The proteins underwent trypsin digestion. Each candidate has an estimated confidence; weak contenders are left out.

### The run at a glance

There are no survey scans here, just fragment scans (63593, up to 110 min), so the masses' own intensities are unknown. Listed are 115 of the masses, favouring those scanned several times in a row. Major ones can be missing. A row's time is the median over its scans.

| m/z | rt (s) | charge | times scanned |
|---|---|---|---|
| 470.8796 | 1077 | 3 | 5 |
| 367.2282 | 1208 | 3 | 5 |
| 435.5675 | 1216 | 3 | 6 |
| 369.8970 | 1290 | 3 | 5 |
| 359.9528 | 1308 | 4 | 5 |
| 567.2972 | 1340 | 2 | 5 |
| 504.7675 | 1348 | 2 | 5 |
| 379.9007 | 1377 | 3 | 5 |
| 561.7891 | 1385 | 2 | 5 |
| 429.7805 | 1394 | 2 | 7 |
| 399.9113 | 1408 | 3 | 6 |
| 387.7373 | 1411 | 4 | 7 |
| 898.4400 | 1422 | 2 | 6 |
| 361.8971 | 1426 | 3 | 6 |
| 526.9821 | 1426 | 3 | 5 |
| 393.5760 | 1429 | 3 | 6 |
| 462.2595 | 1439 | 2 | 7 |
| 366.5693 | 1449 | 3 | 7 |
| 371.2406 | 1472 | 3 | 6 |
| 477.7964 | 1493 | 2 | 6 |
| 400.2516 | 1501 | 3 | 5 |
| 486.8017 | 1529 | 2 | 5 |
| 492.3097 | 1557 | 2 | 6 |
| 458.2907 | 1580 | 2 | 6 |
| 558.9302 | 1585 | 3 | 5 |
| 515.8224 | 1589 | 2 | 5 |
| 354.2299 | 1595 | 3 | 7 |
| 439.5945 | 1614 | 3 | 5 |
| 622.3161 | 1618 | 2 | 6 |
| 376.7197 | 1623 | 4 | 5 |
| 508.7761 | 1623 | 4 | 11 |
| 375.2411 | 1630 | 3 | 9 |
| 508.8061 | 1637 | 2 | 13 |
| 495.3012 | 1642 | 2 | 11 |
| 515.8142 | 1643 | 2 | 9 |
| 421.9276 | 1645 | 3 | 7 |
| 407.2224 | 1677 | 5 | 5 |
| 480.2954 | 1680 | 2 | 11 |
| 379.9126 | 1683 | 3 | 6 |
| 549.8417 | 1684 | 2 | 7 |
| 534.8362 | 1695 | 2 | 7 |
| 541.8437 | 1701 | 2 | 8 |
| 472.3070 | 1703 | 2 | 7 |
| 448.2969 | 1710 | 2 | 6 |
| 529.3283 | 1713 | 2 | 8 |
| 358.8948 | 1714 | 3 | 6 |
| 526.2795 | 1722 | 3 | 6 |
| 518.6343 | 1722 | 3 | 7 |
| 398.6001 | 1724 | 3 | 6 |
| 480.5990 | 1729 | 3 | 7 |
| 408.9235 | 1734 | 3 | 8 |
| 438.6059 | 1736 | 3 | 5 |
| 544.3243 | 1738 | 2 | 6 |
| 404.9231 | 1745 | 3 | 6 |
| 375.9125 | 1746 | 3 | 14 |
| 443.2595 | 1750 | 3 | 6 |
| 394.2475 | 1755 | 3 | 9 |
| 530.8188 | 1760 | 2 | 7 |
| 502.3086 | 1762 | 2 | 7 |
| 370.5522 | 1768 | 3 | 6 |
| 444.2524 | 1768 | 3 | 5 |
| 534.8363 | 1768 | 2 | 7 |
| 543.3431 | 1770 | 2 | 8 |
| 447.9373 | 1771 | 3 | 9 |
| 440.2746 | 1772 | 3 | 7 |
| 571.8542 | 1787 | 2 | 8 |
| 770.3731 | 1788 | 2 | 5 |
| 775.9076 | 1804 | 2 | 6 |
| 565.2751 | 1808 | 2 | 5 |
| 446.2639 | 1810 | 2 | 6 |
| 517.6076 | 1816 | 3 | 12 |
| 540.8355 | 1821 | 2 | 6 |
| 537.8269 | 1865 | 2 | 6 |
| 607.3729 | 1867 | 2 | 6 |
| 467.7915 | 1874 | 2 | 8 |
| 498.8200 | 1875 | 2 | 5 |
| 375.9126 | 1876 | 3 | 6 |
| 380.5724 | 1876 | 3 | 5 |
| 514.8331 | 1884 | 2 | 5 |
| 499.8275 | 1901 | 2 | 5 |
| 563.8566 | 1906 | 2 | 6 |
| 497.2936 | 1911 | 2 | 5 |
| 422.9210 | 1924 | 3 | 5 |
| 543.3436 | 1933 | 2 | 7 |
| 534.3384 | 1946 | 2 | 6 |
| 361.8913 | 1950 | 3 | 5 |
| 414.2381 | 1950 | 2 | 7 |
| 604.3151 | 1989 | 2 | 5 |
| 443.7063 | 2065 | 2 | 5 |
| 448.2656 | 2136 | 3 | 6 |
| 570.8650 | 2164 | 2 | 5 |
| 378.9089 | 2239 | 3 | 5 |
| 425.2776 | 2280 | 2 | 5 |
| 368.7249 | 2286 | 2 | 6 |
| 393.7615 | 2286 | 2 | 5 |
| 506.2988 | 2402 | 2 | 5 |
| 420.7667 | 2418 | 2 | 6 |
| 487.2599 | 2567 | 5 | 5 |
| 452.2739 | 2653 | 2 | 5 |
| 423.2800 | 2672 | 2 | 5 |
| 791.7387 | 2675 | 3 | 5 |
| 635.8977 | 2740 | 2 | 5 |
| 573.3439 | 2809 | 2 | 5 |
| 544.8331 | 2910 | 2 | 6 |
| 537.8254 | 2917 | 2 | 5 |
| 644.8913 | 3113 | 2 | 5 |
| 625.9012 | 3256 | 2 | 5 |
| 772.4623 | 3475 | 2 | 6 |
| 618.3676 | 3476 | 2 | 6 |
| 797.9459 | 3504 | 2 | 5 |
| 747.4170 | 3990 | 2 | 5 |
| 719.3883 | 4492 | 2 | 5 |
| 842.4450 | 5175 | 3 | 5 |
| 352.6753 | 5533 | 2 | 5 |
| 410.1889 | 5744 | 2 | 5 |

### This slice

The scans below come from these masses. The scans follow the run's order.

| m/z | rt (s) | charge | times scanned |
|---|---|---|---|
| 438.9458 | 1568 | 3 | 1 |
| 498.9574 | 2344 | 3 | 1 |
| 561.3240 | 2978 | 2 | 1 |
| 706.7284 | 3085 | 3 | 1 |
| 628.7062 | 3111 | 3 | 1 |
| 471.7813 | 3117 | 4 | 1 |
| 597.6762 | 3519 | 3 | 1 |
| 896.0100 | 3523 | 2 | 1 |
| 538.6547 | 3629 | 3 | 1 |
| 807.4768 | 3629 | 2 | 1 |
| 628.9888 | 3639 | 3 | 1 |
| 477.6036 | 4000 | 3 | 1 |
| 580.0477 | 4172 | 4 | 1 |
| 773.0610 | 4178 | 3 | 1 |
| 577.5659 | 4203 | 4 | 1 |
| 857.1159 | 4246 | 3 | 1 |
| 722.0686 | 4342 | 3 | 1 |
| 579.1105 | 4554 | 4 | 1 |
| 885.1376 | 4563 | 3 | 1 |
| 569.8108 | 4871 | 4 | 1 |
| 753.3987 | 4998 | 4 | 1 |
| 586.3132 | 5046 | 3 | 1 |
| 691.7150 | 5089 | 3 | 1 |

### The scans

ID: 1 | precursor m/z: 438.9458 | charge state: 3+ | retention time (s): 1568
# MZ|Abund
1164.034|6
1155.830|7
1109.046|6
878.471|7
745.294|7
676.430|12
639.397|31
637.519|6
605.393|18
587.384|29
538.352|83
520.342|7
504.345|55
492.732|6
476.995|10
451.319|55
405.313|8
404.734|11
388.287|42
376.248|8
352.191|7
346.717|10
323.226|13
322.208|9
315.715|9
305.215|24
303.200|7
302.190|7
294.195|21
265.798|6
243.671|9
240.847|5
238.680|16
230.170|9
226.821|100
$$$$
Peak assignments: 451.319 is y1; 538.352 is y2; 639.397 is y3; 504.345 is b2; 605.393 is b3; 303.200 is b3++; 676.430 is b4; 520.342 is y2-H2O; 346.717 is y4-H2O++; 243.671 is b2-H2O++; 587.384 is b3-H2O; 294.195 is b3-H2O++; 405.313 is a1; 305.215 is tag ion
Likeliest peptide: K(tmtpro)ATATSK(tmtpro) - fair

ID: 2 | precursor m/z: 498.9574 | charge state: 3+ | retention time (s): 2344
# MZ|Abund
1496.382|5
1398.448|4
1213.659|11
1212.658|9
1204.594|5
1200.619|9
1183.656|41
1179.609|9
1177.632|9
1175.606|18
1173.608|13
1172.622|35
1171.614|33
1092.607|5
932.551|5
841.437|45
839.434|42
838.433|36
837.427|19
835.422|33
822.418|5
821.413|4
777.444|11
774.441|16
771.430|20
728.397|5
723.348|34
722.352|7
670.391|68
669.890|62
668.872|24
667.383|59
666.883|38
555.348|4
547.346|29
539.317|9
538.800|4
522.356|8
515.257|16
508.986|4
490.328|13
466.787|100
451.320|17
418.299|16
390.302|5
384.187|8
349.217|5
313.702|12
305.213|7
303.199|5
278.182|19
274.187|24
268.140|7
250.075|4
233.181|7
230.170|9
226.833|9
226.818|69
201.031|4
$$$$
Peak assignments: 451.320 is y1; 522.356 is y2; 418.299 is b1; 555.348 is b2; 278.182 is b2++; 313.702 is b3++; 349.217 is b4++; 390.302 is a1; 305.213 is tag ion
Likeliest peptide: (tmtpro)-IHAAEM(ox)AK(tmtpro) - good

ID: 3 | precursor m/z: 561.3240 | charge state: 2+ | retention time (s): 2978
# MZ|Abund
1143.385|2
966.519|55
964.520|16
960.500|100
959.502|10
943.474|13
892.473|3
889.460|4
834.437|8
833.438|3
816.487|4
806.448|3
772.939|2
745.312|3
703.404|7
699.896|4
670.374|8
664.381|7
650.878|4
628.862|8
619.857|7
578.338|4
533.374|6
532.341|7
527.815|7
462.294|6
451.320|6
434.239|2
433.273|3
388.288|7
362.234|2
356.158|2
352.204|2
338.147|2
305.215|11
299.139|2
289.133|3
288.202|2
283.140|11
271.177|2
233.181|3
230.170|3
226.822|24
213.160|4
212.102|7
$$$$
Peak assignments: 362.234 is b1; 433.273 is b2; 532.341 is b3; 703.404 is b5; 816.487 is b6; 289.133 is y2-NH3; 305.215 is tag ion
Likeliest peptide: (tmtpro)-GAVNGLMR - good

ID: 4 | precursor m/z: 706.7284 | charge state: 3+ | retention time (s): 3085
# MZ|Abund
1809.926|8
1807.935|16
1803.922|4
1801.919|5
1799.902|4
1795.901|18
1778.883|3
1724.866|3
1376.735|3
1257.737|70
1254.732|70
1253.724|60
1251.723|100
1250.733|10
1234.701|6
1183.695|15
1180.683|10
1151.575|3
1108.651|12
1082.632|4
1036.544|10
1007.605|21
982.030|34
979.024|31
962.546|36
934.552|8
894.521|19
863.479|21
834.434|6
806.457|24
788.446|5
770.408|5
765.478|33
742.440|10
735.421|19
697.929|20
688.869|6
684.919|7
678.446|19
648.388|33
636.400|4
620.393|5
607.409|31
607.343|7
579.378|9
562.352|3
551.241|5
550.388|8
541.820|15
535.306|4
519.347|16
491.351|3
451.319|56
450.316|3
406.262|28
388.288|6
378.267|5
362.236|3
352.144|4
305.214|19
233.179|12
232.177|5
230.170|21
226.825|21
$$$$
Peak assignments: 451.319 is y1; 579.378 is y2; 742.440 is y3; 1036.544 is y5; 1151.575 is y6; 406.262 is b1; 535.306 is b2; 1082.632 is b4; 541.820 is b4++; 607.343 is b5++; 1376.735 is b6; 688.869 is b6++; 770.408 is b7++; 834.434 is b8++; 562.352 is y2-NH3; 378.267 is a1; 305.214 is tag ion
Likeliest peptide: (tmtpro)-TEK(tmtpro)DMYYQK(tmtpro) - firm

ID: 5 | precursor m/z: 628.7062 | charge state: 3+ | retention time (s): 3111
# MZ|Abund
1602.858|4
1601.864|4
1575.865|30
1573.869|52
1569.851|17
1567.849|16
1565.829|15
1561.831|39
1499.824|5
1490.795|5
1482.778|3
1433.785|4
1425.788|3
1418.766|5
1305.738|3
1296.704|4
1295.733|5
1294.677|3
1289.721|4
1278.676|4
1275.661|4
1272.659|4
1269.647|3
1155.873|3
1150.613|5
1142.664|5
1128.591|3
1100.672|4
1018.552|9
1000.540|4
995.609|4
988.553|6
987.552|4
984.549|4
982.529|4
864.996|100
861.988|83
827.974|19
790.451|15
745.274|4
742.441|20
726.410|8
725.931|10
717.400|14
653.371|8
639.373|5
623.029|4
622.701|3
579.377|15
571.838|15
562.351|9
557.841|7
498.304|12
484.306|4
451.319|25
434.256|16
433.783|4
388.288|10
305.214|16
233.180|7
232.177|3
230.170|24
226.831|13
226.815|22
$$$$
Peak assignments: 451.319 is y1; 579.377 is y2; 742.441 is y3; 1018.552 is y5; 725.931 is y6++; 434.256 is b1; 433.783 is b2++; 995.609 is b3; 498.304 is b3++; 1142.664 is b4; 571.838 is b4++; 1305.738 is b5; 653.371 is b5++; 1433.785 is b6; 717.400 is b6++; 562.351 is y2-NH3; 1000.540 is y5-H2O; 622.701 is p-H2O+++; 623.029 is p-NH3+++; 305.214 is tag ion
Likeliest peptide: (tmtpro)-EK(tmtpro)EFYQK(tmtpro) - firm

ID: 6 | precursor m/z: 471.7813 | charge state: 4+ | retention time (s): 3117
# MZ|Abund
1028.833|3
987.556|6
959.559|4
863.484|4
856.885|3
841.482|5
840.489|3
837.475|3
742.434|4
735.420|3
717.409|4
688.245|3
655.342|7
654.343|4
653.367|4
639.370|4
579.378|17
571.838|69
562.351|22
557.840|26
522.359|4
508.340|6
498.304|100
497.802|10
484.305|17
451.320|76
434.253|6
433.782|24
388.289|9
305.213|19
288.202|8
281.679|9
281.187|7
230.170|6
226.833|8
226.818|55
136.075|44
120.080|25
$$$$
Same neutral mass as scan 5, at another charge and at about the same time. Recurring here: that scan's b1, b2++, b3++, b4++, b5++, y1, y2 and y3.
Peak assignments: 451.320 is y1; 579.378 is y2; 742.434 is y3; 434.253 is b1; 433.782 is b2++; 498.304 is b3++; 571.838 is b4++; 653.367 is b5++; 562.351 is y2-NH3; 281.679 is y2-NH3++; 120.080 is Imm-F; 136.075 is Imm-Y; 305.213 is tag ion
Likeliest peptide: (tmtpro)-EK(tmtpro)EFYQK(tmtpro) - firm

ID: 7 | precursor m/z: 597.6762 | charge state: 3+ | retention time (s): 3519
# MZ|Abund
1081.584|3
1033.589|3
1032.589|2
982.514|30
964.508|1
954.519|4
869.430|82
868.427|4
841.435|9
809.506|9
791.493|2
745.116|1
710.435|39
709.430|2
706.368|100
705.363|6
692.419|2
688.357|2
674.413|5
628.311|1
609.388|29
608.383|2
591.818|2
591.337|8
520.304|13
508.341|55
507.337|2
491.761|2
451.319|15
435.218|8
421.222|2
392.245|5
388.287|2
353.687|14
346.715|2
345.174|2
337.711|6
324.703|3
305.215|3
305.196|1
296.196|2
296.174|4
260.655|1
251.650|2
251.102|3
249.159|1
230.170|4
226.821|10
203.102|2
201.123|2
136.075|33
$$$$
Peak assignments: 451.319 is y1; 508.341 is y2; 609.388 is y3; 305.196 is y3++; 710.435 is y4; 809.506 is y5; 392.245 is b1; 520.304 is b2; 591.337 is b3; 706.368 is b4; 869.430 is b5; 982.514 is b6; 1081.584 is b7; 296.196 is y3-H2O++; 692.419 is y4-H2O; 346.715 is y4-H2O++; 791.493 is y5-H2O; 688.357 is b4-H2O; 964.508 is b6-H2O; 841.435 is a5; 954.519 is a6; 201.123 is int VT; 203.102 is int TT; 136.075 is Imm-Y; 305.215 is tag ion
Likeliest peptide: (tmtpro)-SQADYLVTTGK(tmtpro) - firm

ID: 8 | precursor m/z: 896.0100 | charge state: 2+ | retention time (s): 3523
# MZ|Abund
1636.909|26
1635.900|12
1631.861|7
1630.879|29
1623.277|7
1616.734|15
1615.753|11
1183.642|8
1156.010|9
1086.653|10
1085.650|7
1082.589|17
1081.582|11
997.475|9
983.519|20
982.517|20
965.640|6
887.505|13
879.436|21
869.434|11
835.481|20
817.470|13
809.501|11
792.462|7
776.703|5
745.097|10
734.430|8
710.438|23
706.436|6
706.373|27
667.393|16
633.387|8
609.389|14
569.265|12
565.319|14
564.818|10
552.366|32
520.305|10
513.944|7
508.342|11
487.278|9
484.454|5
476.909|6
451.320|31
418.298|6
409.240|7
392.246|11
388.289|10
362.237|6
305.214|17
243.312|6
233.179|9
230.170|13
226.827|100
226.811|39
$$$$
The same neutral mass as scan 7, at another charge and at about the same time. Recurring here: scan 7's b5, b6, b7, y1, y2, y3, y4 and y5.
Peak assignments: 451.320 is y1; 508.342 is y2; 609.389 is y3; 710.438 is y4; 809.501 is y5; 1085.650 is y7; 392.246 is b1; 520.305 is b2; 706.373 is b4; 869.434 is b5; 982.517 is b6; 1081.582 is b7; 887.505 is p-NH3++; 305.214 is tag ion; 983.519 is b6 iso1
Likeliest peptide: (tmtpro)-SQADYLVTTGK(tmtpro) - firm

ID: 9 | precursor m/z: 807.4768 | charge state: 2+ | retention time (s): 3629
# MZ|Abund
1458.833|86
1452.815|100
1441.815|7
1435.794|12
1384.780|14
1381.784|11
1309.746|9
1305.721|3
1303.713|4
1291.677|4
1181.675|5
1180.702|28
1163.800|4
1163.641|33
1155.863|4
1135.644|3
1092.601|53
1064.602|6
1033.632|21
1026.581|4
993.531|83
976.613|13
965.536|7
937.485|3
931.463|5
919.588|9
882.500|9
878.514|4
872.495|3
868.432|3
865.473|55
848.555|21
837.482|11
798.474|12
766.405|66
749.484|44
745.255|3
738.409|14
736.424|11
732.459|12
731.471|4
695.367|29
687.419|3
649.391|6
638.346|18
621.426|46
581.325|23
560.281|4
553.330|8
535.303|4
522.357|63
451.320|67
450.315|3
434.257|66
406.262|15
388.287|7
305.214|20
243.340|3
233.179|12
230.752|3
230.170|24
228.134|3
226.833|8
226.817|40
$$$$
Peak assignments: 451.320 is y1; 522.357 is y2; 621.426 is y3; 749.484 is y4; 848.555 is y5; 919.588 is y6; 976.613 is y7; 1033.632 is y8; 1180.702 is y9; 434.257 is b1; 581.325 is b2; 638.346 is b3; 695.367 is b4; 766.405 is b5; 865.473 is b6; 993.531 is b7; 1092.601 is b8; 1163.641 is b9; 731.471 is y4-H2O; 732.459 is y4-NH3; 406.262 is a1; 553.330 is a2; 738.409 is a5; 837.482 is a6; 965.536 is a7; 1064.602 is a8; 1135.644 is a9; 798.474 is p-H2O++; 228.134 is int VQ; 305.214 is tag ion
Likeliest peptide: (tmtpro)-EFGGAVQVAK(tmtpro) - firm

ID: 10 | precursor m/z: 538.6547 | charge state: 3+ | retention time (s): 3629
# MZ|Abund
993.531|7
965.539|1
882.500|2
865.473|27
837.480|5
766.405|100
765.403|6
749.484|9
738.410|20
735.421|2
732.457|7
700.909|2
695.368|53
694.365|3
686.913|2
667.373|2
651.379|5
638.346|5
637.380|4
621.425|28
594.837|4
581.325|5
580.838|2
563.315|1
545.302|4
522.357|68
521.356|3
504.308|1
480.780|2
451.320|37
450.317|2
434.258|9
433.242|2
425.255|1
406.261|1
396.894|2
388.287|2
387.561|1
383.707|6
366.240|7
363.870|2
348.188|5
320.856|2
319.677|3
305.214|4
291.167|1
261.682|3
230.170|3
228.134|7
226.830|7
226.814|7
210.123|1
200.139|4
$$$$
The same neutral mass as scan 9, at another charge and at about the same time. Recurring here: scan 9's b4, b5, b6, b7, y1, y2, y3 and y4.
Peak assignments: 451.320 is y1; 522.357 is y2; 261.682 is y2++; 621.425 is y3; 749.484 is y4; 434.258 is b1; 581.325 is b2; 638.346 is b3; 695.368 is b4; 766.405 is b5; 865.473 is b6; 993.531 is b7; 732.457 is y4-NH3; 563.315 is b2-H2O; 406.261 is a1; 667.373 is a4; 738.410 is a5; 837.480 is a6; 965.539 is a7; 200.139 is int VQ-CO; 228.134 is int VQ; 305.214 is tag ion
Likeliest peptide: (tmtpro)-EFGGAVQVAK(tmtpro) - firm

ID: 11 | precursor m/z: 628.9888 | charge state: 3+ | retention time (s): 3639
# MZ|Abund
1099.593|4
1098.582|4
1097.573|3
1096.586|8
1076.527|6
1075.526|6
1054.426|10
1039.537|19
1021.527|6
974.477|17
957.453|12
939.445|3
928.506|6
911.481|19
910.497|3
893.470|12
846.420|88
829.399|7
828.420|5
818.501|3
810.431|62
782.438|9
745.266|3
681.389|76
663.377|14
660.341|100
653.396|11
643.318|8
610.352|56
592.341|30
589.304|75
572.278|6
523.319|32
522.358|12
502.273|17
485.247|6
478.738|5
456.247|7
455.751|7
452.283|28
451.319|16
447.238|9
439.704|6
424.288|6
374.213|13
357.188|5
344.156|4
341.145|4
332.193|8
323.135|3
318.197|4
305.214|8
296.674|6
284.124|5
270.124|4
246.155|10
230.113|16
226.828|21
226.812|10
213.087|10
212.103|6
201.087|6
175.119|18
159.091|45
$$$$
Peak assignments: 175.119 is y1; 246.155 is y2; 374.213 is y3; 502.273 is y4; 589.304 is y5; 660.341 is y6; 846.420 is y7; 974.477 is y8; 1075.526 is y9; 452.283 is b1; 523.319 is b2; 610.352 is b3; 681.389 is b4; 810.431 is b5; 911.481 is b6; 1039.537 is b7; 357.188 is y3-NH3; 485.247 is y4-NH3; 572.278 is y5-NH3; 643.318 is y6-NH3; 829.399 is y7-NH3; 957.453 is y8-NH3; 478.738 is y8-H2O++; 592.341 is b3-H2O; 663.377 is b4-H2O; 893.470 is b6-H2O; 1021.527 is b7-H2O; 424.288 is a1; 653.396 is a4; 782.438 is a5; 201.087 is int AE; 212.103 is int TQ-H2O; 230.113 is int TQ; 344.156 is int SQQ; 159.091 is Imm-W; 305.214 is tag ion; 1076.527 is y9 iso1
Likeliest peptide: (tmtpro)-FASAETQWASQQAR - firm

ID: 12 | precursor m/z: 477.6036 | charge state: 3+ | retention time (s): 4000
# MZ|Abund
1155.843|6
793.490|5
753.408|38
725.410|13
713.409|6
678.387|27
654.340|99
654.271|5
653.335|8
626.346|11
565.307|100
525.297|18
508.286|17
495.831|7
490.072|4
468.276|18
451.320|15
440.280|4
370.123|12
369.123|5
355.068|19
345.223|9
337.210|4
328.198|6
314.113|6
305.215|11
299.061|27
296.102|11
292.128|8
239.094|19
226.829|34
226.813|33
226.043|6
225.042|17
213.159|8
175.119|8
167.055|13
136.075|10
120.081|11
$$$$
Peak assignments: 175.119 is y1; 345.223 is y3; 508.286 is y4; 565.307 is y5; 678.387 is y6; 468.276 is b1; 525.297 is b2; 654.340 is b3; 753.408 is b4; 328.198 is y3-NH3; 440.280 is a1; 626.346 is a3; 725.410 is a4; 213.159 is int VI; 292.128 is int GYA; 136.075 is Imm-Y; 305.215 is tag ion
Likeliest peptide: (tmtpro)-YGEVIGYAVR - firm

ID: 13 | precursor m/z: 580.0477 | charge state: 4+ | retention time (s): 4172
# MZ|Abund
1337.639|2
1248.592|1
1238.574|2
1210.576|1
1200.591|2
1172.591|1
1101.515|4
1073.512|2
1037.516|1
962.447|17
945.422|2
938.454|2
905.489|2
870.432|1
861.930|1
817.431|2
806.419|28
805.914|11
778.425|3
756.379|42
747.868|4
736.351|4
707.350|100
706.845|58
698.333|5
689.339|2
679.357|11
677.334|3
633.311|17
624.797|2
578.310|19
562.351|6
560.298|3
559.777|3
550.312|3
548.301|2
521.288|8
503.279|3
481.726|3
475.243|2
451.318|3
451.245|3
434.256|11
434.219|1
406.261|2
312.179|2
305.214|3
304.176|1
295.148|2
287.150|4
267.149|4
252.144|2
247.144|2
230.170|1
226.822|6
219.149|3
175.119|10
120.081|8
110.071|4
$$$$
Peak assignments: 175.119 is y1; 312.179 is y2; 475.243 is y3; 295.148 is y4++; 736.351 is y5; 962.447 is y7; 481.726 is y7++; 559.777 is y8++; 633.311 is y9++; 706.845 is y10++; 756.379 is y11++; 805.914 is y12++; 870.432 is y13++; 434.256 is b1; 521.288 is b2; 578.310 is b3; 707.350 is b4; 806.419 is b5; 905.489 is b6; 945.422 is y7-NH3; 1101.515 is y8-NH3; 1248.592 is y9-NH3; 624.797 is y9-NH3++; 698.333 is y10-NH3++; 747.868 is y11-NH3++; 861.930 is y13-NH3++; 503.279 is b2-H2O; 560.298 is b3-H2O; 689.339 is b4-H2O; 406.261 is a1; 550.312 is a3; 679.357 is a4; 778.425 is a5; 219.149 is int VF-CO; 247.144 is int VF; 304.176 is int FR; 451.245 is int FFR; 548.301 is int FFRP; 110.071 is Imm-H; 120.081 is Imm-F; 305.214 is tag ion
Likeliest peptide: (tmtpro)-ESGEVVFFRPEFNYHR - firm

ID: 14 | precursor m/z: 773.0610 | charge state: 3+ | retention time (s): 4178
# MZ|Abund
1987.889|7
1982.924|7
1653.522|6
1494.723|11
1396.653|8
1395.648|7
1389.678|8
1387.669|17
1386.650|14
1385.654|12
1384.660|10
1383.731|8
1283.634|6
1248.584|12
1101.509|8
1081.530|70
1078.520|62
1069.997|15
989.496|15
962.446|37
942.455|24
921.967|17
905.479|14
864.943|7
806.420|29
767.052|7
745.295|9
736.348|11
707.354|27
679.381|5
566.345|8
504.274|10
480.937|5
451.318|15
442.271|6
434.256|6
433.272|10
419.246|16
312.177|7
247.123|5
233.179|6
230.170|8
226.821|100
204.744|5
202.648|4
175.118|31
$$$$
The same neutral mass as scan 13, at another charge and at about the same time. Recurring here: that scan's b1, b4, b5, b6, y1, y2, y5 and y7.
Peak assignments: 175.118 is y1; 312.177 is y2; 736.348 is y5; 962.446 is y7; 942.455 is y15++; 434.256 is b1; 707.354 is b4; 806.420 is b5; 905.479 is b6; 864.943 is b12++; 921.967 is b13++; 1101.509 is y8-NH3; 1248.584 is y9-NH3; 1395.648 is y10-NH3; 1494.723 is y11-NH3; 767.052 is p-H2O+++; 1396.653 is y10-NH3 iso1
Likeliest peptide: (tmtpro)-ESGEVVFFRPEFNYHR - firm

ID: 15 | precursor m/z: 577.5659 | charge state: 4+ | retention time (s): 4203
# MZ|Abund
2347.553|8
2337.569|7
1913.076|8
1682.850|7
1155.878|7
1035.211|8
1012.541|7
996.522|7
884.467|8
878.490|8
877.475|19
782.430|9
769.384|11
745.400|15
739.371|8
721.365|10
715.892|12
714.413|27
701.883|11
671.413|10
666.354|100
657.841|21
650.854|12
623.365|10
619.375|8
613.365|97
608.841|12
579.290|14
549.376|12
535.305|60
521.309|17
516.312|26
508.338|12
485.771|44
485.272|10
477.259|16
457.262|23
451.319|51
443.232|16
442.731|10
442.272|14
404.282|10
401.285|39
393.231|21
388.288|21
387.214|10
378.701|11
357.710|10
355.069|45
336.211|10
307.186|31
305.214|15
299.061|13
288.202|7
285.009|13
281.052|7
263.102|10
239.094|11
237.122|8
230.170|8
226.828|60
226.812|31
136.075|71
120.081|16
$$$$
Peak assignments: 288.202 is y2; 401.285 is y3; 516.312 is y4; 613.365 is y5; 307.186 is y5++; 714.413 is y6; 357.710 is y6++; 877.475 is y7; 671.413 is b3; 336.211 is b3++; 393.231 is b4++; 457.262 is b5++; 485.771 is b6++; 535.305 is b7++; 608.841 is b8++; 666.354 is b9++; 715.892 is b10++; 477.259 is b6-NH3++; 657.841 is b9-NH3++; 263.102 is int FD; 120.081 is Imm-F; 136.075 is Imm-Y; 305.214 is tag ion
Likeliest peptide: K(tmtpro)THNQGVFDVYTPDILR - good; or (tmtpro)-KTHNQGVFDVYTPDILR - speculative

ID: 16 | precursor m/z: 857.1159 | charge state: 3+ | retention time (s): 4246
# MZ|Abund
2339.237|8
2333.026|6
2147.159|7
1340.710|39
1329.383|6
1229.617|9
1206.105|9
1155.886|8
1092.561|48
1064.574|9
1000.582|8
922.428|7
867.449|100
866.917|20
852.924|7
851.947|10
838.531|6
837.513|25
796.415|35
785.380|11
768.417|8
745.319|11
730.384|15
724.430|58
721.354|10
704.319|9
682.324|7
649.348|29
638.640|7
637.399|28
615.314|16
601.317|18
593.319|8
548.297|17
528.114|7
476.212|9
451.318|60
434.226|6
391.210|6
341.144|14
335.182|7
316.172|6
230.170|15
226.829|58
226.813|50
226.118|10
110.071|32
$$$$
Peak assignments: 451.318 is y1; 637.399 is y2; 724.430 is y3; 837.513 is y4; 1000.582 is y5; 1340.710 is y8; 851.947 is y11++; 548.297 is b2; 649.348 is b3; 796.415 is b4; 867.449 is b5; 1092.561 is b7; 1229.617 is b8; 615.314 is b8++; 721.354 is b10++; 785.380 is b11++; 866.917 is b12++; 730.384 is y9-H2O++; 768.417 is a4; 1064.574 is a7; 226.118 is int PQ; 341.144 is int PDQ; 704.319 is int PDQYLS; 110.071 is Imm-H
Likeliest peptide: (tmtpro)-NETFAPQHPDQYLSWK(tmtpro) - firm

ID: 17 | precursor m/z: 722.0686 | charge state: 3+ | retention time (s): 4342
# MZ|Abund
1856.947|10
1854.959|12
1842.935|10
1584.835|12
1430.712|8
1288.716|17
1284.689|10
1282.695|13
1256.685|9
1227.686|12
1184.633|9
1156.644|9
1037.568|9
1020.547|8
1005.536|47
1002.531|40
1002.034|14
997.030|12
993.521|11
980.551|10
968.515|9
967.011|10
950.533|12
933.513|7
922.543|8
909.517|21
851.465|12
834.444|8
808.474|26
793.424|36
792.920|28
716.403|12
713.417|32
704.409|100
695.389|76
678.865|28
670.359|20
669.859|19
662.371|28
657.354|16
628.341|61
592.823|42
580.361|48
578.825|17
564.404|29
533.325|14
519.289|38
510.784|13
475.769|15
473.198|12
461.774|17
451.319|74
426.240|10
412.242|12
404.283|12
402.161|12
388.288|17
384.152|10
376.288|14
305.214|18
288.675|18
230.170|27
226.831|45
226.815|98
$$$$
Peak assignments: 451.319 is y1; 580.361 is y2; 695.389 is y3; 808.474 is y4; 909.517 is y5; 980.551 is y6; 288.675 is b2++; 704.409 is b3; 851.465 is b4; 426.240 is b4++; 950.533 is b5; 475.769 is b5++; 1037.568 is b6; 519.289 is b6++; 1184.633 is b7; 592.823 is b7++; 628.341 is b8++; 678.865 is b9++; 1584.835 is b11; 792.920 is b11++; 834.444 is b4-NH3; 933.513 is b5-NH3; 1020.547 is b6-NH3; 669.859 is b9-H2O++; 670.359 is b9-NH3++; 922.543 is a5; 1156.644 is a7; 305.214 is tag ion; 793.424 is b11++ iso1
Likeliest peptide: (tmtpro)-RDQFVSFATLDEK(tmtpro) - firm

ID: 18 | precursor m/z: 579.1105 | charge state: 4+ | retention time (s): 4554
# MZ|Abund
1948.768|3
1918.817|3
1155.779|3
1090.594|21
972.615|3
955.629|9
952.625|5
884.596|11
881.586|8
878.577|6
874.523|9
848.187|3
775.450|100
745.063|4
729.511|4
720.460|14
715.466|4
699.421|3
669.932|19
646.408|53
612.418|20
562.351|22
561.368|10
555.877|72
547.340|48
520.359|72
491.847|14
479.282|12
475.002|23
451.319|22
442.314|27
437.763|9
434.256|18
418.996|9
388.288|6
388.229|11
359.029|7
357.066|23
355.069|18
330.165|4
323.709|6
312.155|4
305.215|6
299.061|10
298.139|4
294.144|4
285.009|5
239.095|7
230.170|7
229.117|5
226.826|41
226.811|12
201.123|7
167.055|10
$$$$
Peak assignments: 451.319 is y1; 442.314 is y2++; 491.847 is y3++; 520.359 is y4++; 555.877 is y5++; 612.418 is y6++; 669.932 is y7++; 720.460 is y8++; 434.256 is b1; 547.340 is b2; 646.408 is b3; 775.450 is b4; 874.523 is b5; 1090.594 is b7; 201.123 is int VT; 229.117 is int VE; 312.155 is int EVT-H2O; 330.165 is int EVT; 305.215 is tag ion
Likeliest peptide: (tmtpro)-EIVEVTDLAGVK(tmtpro)K(tmtpro) - firm

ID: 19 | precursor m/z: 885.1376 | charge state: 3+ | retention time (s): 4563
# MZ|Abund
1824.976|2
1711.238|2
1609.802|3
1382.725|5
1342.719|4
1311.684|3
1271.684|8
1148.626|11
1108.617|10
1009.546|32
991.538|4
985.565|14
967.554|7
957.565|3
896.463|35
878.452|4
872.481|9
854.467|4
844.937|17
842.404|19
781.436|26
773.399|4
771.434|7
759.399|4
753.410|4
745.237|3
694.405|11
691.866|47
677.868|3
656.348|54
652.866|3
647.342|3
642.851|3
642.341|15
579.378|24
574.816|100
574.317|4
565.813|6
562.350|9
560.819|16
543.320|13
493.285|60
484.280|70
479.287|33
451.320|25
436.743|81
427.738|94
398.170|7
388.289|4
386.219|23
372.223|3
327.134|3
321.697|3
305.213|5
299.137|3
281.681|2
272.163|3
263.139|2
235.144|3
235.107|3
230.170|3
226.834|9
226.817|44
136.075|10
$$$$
Peak assignments: 451.320 is y1; 579.378 is y2; 694.405 is y3; 781.436 is y4; 896.463 is y5; 1009.546 is y6; 1108.617 is y7; 1271.684 is y8; 1342.719 is y9; 543.320 is b2; 272.163 is b2++; 321.697 is b3++; 771.434 is b4; 386.219 is b4++; 872.481 is b5; 436.743 is b5++; 985.565 is b6; 493.285 is b6++; 1148.626 is b7; 574.816 is b7++; 1311.684 is b8; 656.348 is b8++; 1382.725 is b9; 691.866 is b9++; 773.399 is b10++; 562.350 is y2-NH3; 281.681 is y2-NH3++; 878.452 is y5-H2O; 991.538 is y6-H2O; 854.467 is b5-H2O; 427.738 is b5-H2O++; 967.554 is b6-H2O; 484.280 is b6-H2O++; 565.813 is b7-H2O++; 647.342 is b8-H2O++; 957.565 is a6; 235.107 is int YA; 235.144 is int YV-CO; 263.139 is int YV; 299.137 is int YY-CO; 327.134 is int YY; 398.170 is int YYA; 136.075 is Imm-Y; 305.213 is tag ion
Likeliest peptide: (tmtpro)-THVETIYYAYVLDSDQK(tmtpro) - firm

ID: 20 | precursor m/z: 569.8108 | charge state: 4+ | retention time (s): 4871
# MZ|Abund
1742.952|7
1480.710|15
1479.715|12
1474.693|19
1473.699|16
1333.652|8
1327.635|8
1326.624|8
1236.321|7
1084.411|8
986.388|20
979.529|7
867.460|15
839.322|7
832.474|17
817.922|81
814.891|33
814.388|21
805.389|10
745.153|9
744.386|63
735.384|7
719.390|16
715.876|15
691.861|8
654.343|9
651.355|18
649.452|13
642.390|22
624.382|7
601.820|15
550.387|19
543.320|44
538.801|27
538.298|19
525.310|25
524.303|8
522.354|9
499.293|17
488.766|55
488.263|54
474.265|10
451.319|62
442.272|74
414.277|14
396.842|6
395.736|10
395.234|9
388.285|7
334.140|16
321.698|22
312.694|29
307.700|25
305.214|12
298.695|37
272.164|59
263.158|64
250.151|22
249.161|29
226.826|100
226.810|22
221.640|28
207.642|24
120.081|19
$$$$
Peak assignments: 451.319 is y1; 550.387 is y2; 649.452 is y3; 601.820 is y8++; 651.355 is y9++; 715.876 is y10++; 744.386 is y11++; 817.922 is y12++; 867.460 is y13++; 442.272 is b1; 221.640 is b1++; 543.320 is b2; 272.164 is b2++; 642.390 is b3; 321.698 is b3++; 395.234 is b4++; 488.263 is b6++; 814.388 is b12++; 735.384 is y11-H2O++; 525.310 is b2-H2O; 263.158 is b2-H2O++; 624.382 is b3-H2O; 312.694 is b3-H2O++; 805.389 is b12-H2O++; 414.277 is a1; 334.140 is int FGE; 120.081 is Imm-F; 305.214 is tag ion; 488.766 is b6++ iso1; 814.891 is b12++ iso1
Likeliest peptide: (tmtpro)-HTVFGEVVEGMDVVK(tmtpro) with a sodium ion in place of a proton (+21.982 Da); the site is not settled - good

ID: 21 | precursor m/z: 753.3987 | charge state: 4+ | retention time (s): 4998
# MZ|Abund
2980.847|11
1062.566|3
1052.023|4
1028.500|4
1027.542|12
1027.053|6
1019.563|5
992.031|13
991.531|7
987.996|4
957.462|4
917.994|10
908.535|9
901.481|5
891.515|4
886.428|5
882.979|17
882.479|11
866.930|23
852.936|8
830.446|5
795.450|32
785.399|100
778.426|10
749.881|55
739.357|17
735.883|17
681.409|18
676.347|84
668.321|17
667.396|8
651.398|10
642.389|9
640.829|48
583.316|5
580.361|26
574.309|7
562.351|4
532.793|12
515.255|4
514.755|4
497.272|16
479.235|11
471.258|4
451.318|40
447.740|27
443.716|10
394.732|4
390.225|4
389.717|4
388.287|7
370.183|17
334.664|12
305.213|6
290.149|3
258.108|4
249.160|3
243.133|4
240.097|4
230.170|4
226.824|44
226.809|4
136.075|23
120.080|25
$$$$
Peak assignments: 451.318 is y1; 580.361 is y2; 681.409 is y3; 795.450 is y4; 908.535 is y5; 830.446 is y11++; 642.389 is b3; 390.225 is b4++; 447.740 is b5++; 497.272 is b6++; 532.793 is b7++; 583.316 is b8++; 640.829 is b9++; 676.347 is b10++; 749.881 is b11++; 785.399 is b12++; 866.930 is b13++; 987.996 is b15++; 1052.023 is b16++; 562.351 is y2-H2O; 778.426 is y4-NH3; 389.717 is y4-NH3++; 891.515 is y5-NH3; 1019.563 is y6-NH3; 574.309 is b8-H2O++; 240.097 is int EQ-H2O; 243.133 is int LE; 258.108 is int EQ; 290.149 is int AFA; 120.080 is Imm-F; 136.075 is Imm-Y; 305.213 is tag ion
Likeliest peptide: (tmtpro)-TVHHDVATDAFAYLEQLNTEK(tmtpro) - firm

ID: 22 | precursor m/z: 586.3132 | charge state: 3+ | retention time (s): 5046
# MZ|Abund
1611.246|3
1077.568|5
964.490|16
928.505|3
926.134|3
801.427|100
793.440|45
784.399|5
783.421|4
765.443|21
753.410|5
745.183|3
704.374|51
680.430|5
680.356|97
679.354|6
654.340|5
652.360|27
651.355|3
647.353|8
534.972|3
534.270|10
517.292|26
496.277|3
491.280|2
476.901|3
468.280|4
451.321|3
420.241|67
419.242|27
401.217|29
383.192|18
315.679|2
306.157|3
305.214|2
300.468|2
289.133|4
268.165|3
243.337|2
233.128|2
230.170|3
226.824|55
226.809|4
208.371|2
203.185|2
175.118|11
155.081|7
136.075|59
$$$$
Peak assignments: 175.118 is y1; 306.157 is y2; 419.242 is y3; 534.270 is y4; 647.353 is y5; 704.374 is y6; 801.427 is y7; 401.217 is y7++; 964.490 is y8; 1077.568 is y9; 420.241 is b1; 517.292 is b2; 680.356 is b3; 793.440 is b4; 289.133 is y2-NH3; 783.421 is y7-H2O; 784.399 is y7-NH3; 652.360 is a3; 765.443 is a4; 155.081 is int PG; 268.165 is int PGL; 383.192 is int PGLD; 496.277 is int PGLDI; 136.075 is Imm-Y; 305.214 is tag ion
Likeliest peptide: (tmtpro)-DPYLYPGLDIMR - firm

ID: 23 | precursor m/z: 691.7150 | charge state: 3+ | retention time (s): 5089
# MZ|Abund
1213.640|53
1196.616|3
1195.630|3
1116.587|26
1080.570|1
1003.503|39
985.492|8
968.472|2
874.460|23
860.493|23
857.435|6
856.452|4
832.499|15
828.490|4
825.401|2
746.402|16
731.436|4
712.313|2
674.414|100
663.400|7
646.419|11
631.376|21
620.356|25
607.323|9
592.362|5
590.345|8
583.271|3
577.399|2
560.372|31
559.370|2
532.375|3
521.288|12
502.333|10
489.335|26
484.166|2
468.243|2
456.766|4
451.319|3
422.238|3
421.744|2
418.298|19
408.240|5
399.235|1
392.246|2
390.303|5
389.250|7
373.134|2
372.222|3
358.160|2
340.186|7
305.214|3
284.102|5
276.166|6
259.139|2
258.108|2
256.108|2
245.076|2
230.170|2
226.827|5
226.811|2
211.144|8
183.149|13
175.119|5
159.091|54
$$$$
Peak assignments: 175.119 is y1; 276.166 is y2; 389.250 is y3; 502.333 is y4; 631.376 is y5; 746.402 is y6; 874.460 is y7; 1003.503 is y8; 1116.587 is y9; 1213.640 is y10; 607.323 is y10++; 418.298 is b1; 489.335 is b2; 560.372 is b3; 674.414 is b4; 860.493 is b5; 259.139 is y2-NH3; 372.222 is y3-NH3; 856.452 is y7-H2O; 857.435 is y7-NH3; 985.492 is y8-H2O; 1195.630 is y10-H2O; 1196.616 is y10-NH3; 390.303 is a1; 532.375 is a3; 646.419 is a4; 832.499 is a5; 183.149 is int PL-CO; 211.144 is int PL; 245.076 is int DE; 258.108 is int EQ; 340.186 is int PLE; 358.160 is int DEL; 373.134 is int EQD; 468.243 is int PLEQ; 583.271 is int PLEQD; 712.313 is int PLEQDE; 159.091 is Imm-W; 305.214 is tag ion
Likeliest peptide: (tmtpro)-LAANWPLEQDELLTR - firm

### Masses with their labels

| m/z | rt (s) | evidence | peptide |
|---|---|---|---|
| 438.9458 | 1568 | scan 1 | K(tmtpro)ATATSK(tmtpro) (uncertain) |
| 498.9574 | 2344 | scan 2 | (tmtpro)-IHAAEM(ox)AK(tmtpro) |
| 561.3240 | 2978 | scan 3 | (tmtpro)-GAVNGLMR |
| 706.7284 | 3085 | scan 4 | (tmtpro)-TEK(tmtpro)DMYYQK(tmtpro) |
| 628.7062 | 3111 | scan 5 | (tmtpro)-EK(tmtpro)EFYQK(tmtpro) |
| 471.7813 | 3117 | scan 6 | (tmtpro)-EK(tmtpro)EFYQK(tmtpro) |
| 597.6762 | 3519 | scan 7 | (tmtpro)-SQADYLVTTGK(tmtpro) |
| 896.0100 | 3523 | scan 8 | (tmtpro)-SQADYLVTTGK(tmtpro) |
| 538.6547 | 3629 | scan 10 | (tmtpro)-EFGGAVQVAK(tmtpro) |
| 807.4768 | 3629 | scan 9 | (tmtpro)-EFGGAVQVAK(tmtpro) |
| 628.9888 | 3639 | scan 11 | (tmtpro)-FASAETQWASQQAR |
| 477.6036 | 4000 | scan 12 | (tmtpro)-YGEVIGYAVR |
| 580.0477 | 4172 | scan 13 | (tmtpro)-ESGEVVFFRPEFNYHR |
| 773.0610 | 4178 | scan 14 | (tmtpro)-ESGEVVFFRPEFNYHR |
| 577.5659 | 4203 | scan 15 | K(tmtpro)THNQGVFDVYTPDILR (site uncertain) |
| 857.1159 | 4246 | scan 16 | (tmtpro)-NETFAPQHPDQYLSWK(tmtpro) |
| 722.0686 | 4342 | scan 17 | (tmtpro)-RDQFVSFATLDEK(tmtpro) |
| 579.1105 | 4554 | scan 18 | (tmtpro)-EIVEVTDLAGVK(tmtpro)K(tmtpro) |
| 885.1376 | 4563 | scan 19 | (tmtpro)-THVETIYYAYVLDSDQK(tmtpro) |
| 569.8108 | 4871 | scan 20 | (tmtpro)-HTVFGEVVEGMDVVK(tmtpro) plus a sodium ion in place of a proton (+21.982 Da), site not determined |
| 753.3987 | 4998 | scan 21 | (tmtpro)-TVHHDVATDAFAYLEQLNTEK(tmtpro) |
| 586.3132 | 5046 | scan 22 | (tmtpro)-DPYLYPGLDIMR |
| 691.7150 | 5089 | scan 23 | (tmtpro)-LAANWPLEQDELLTR |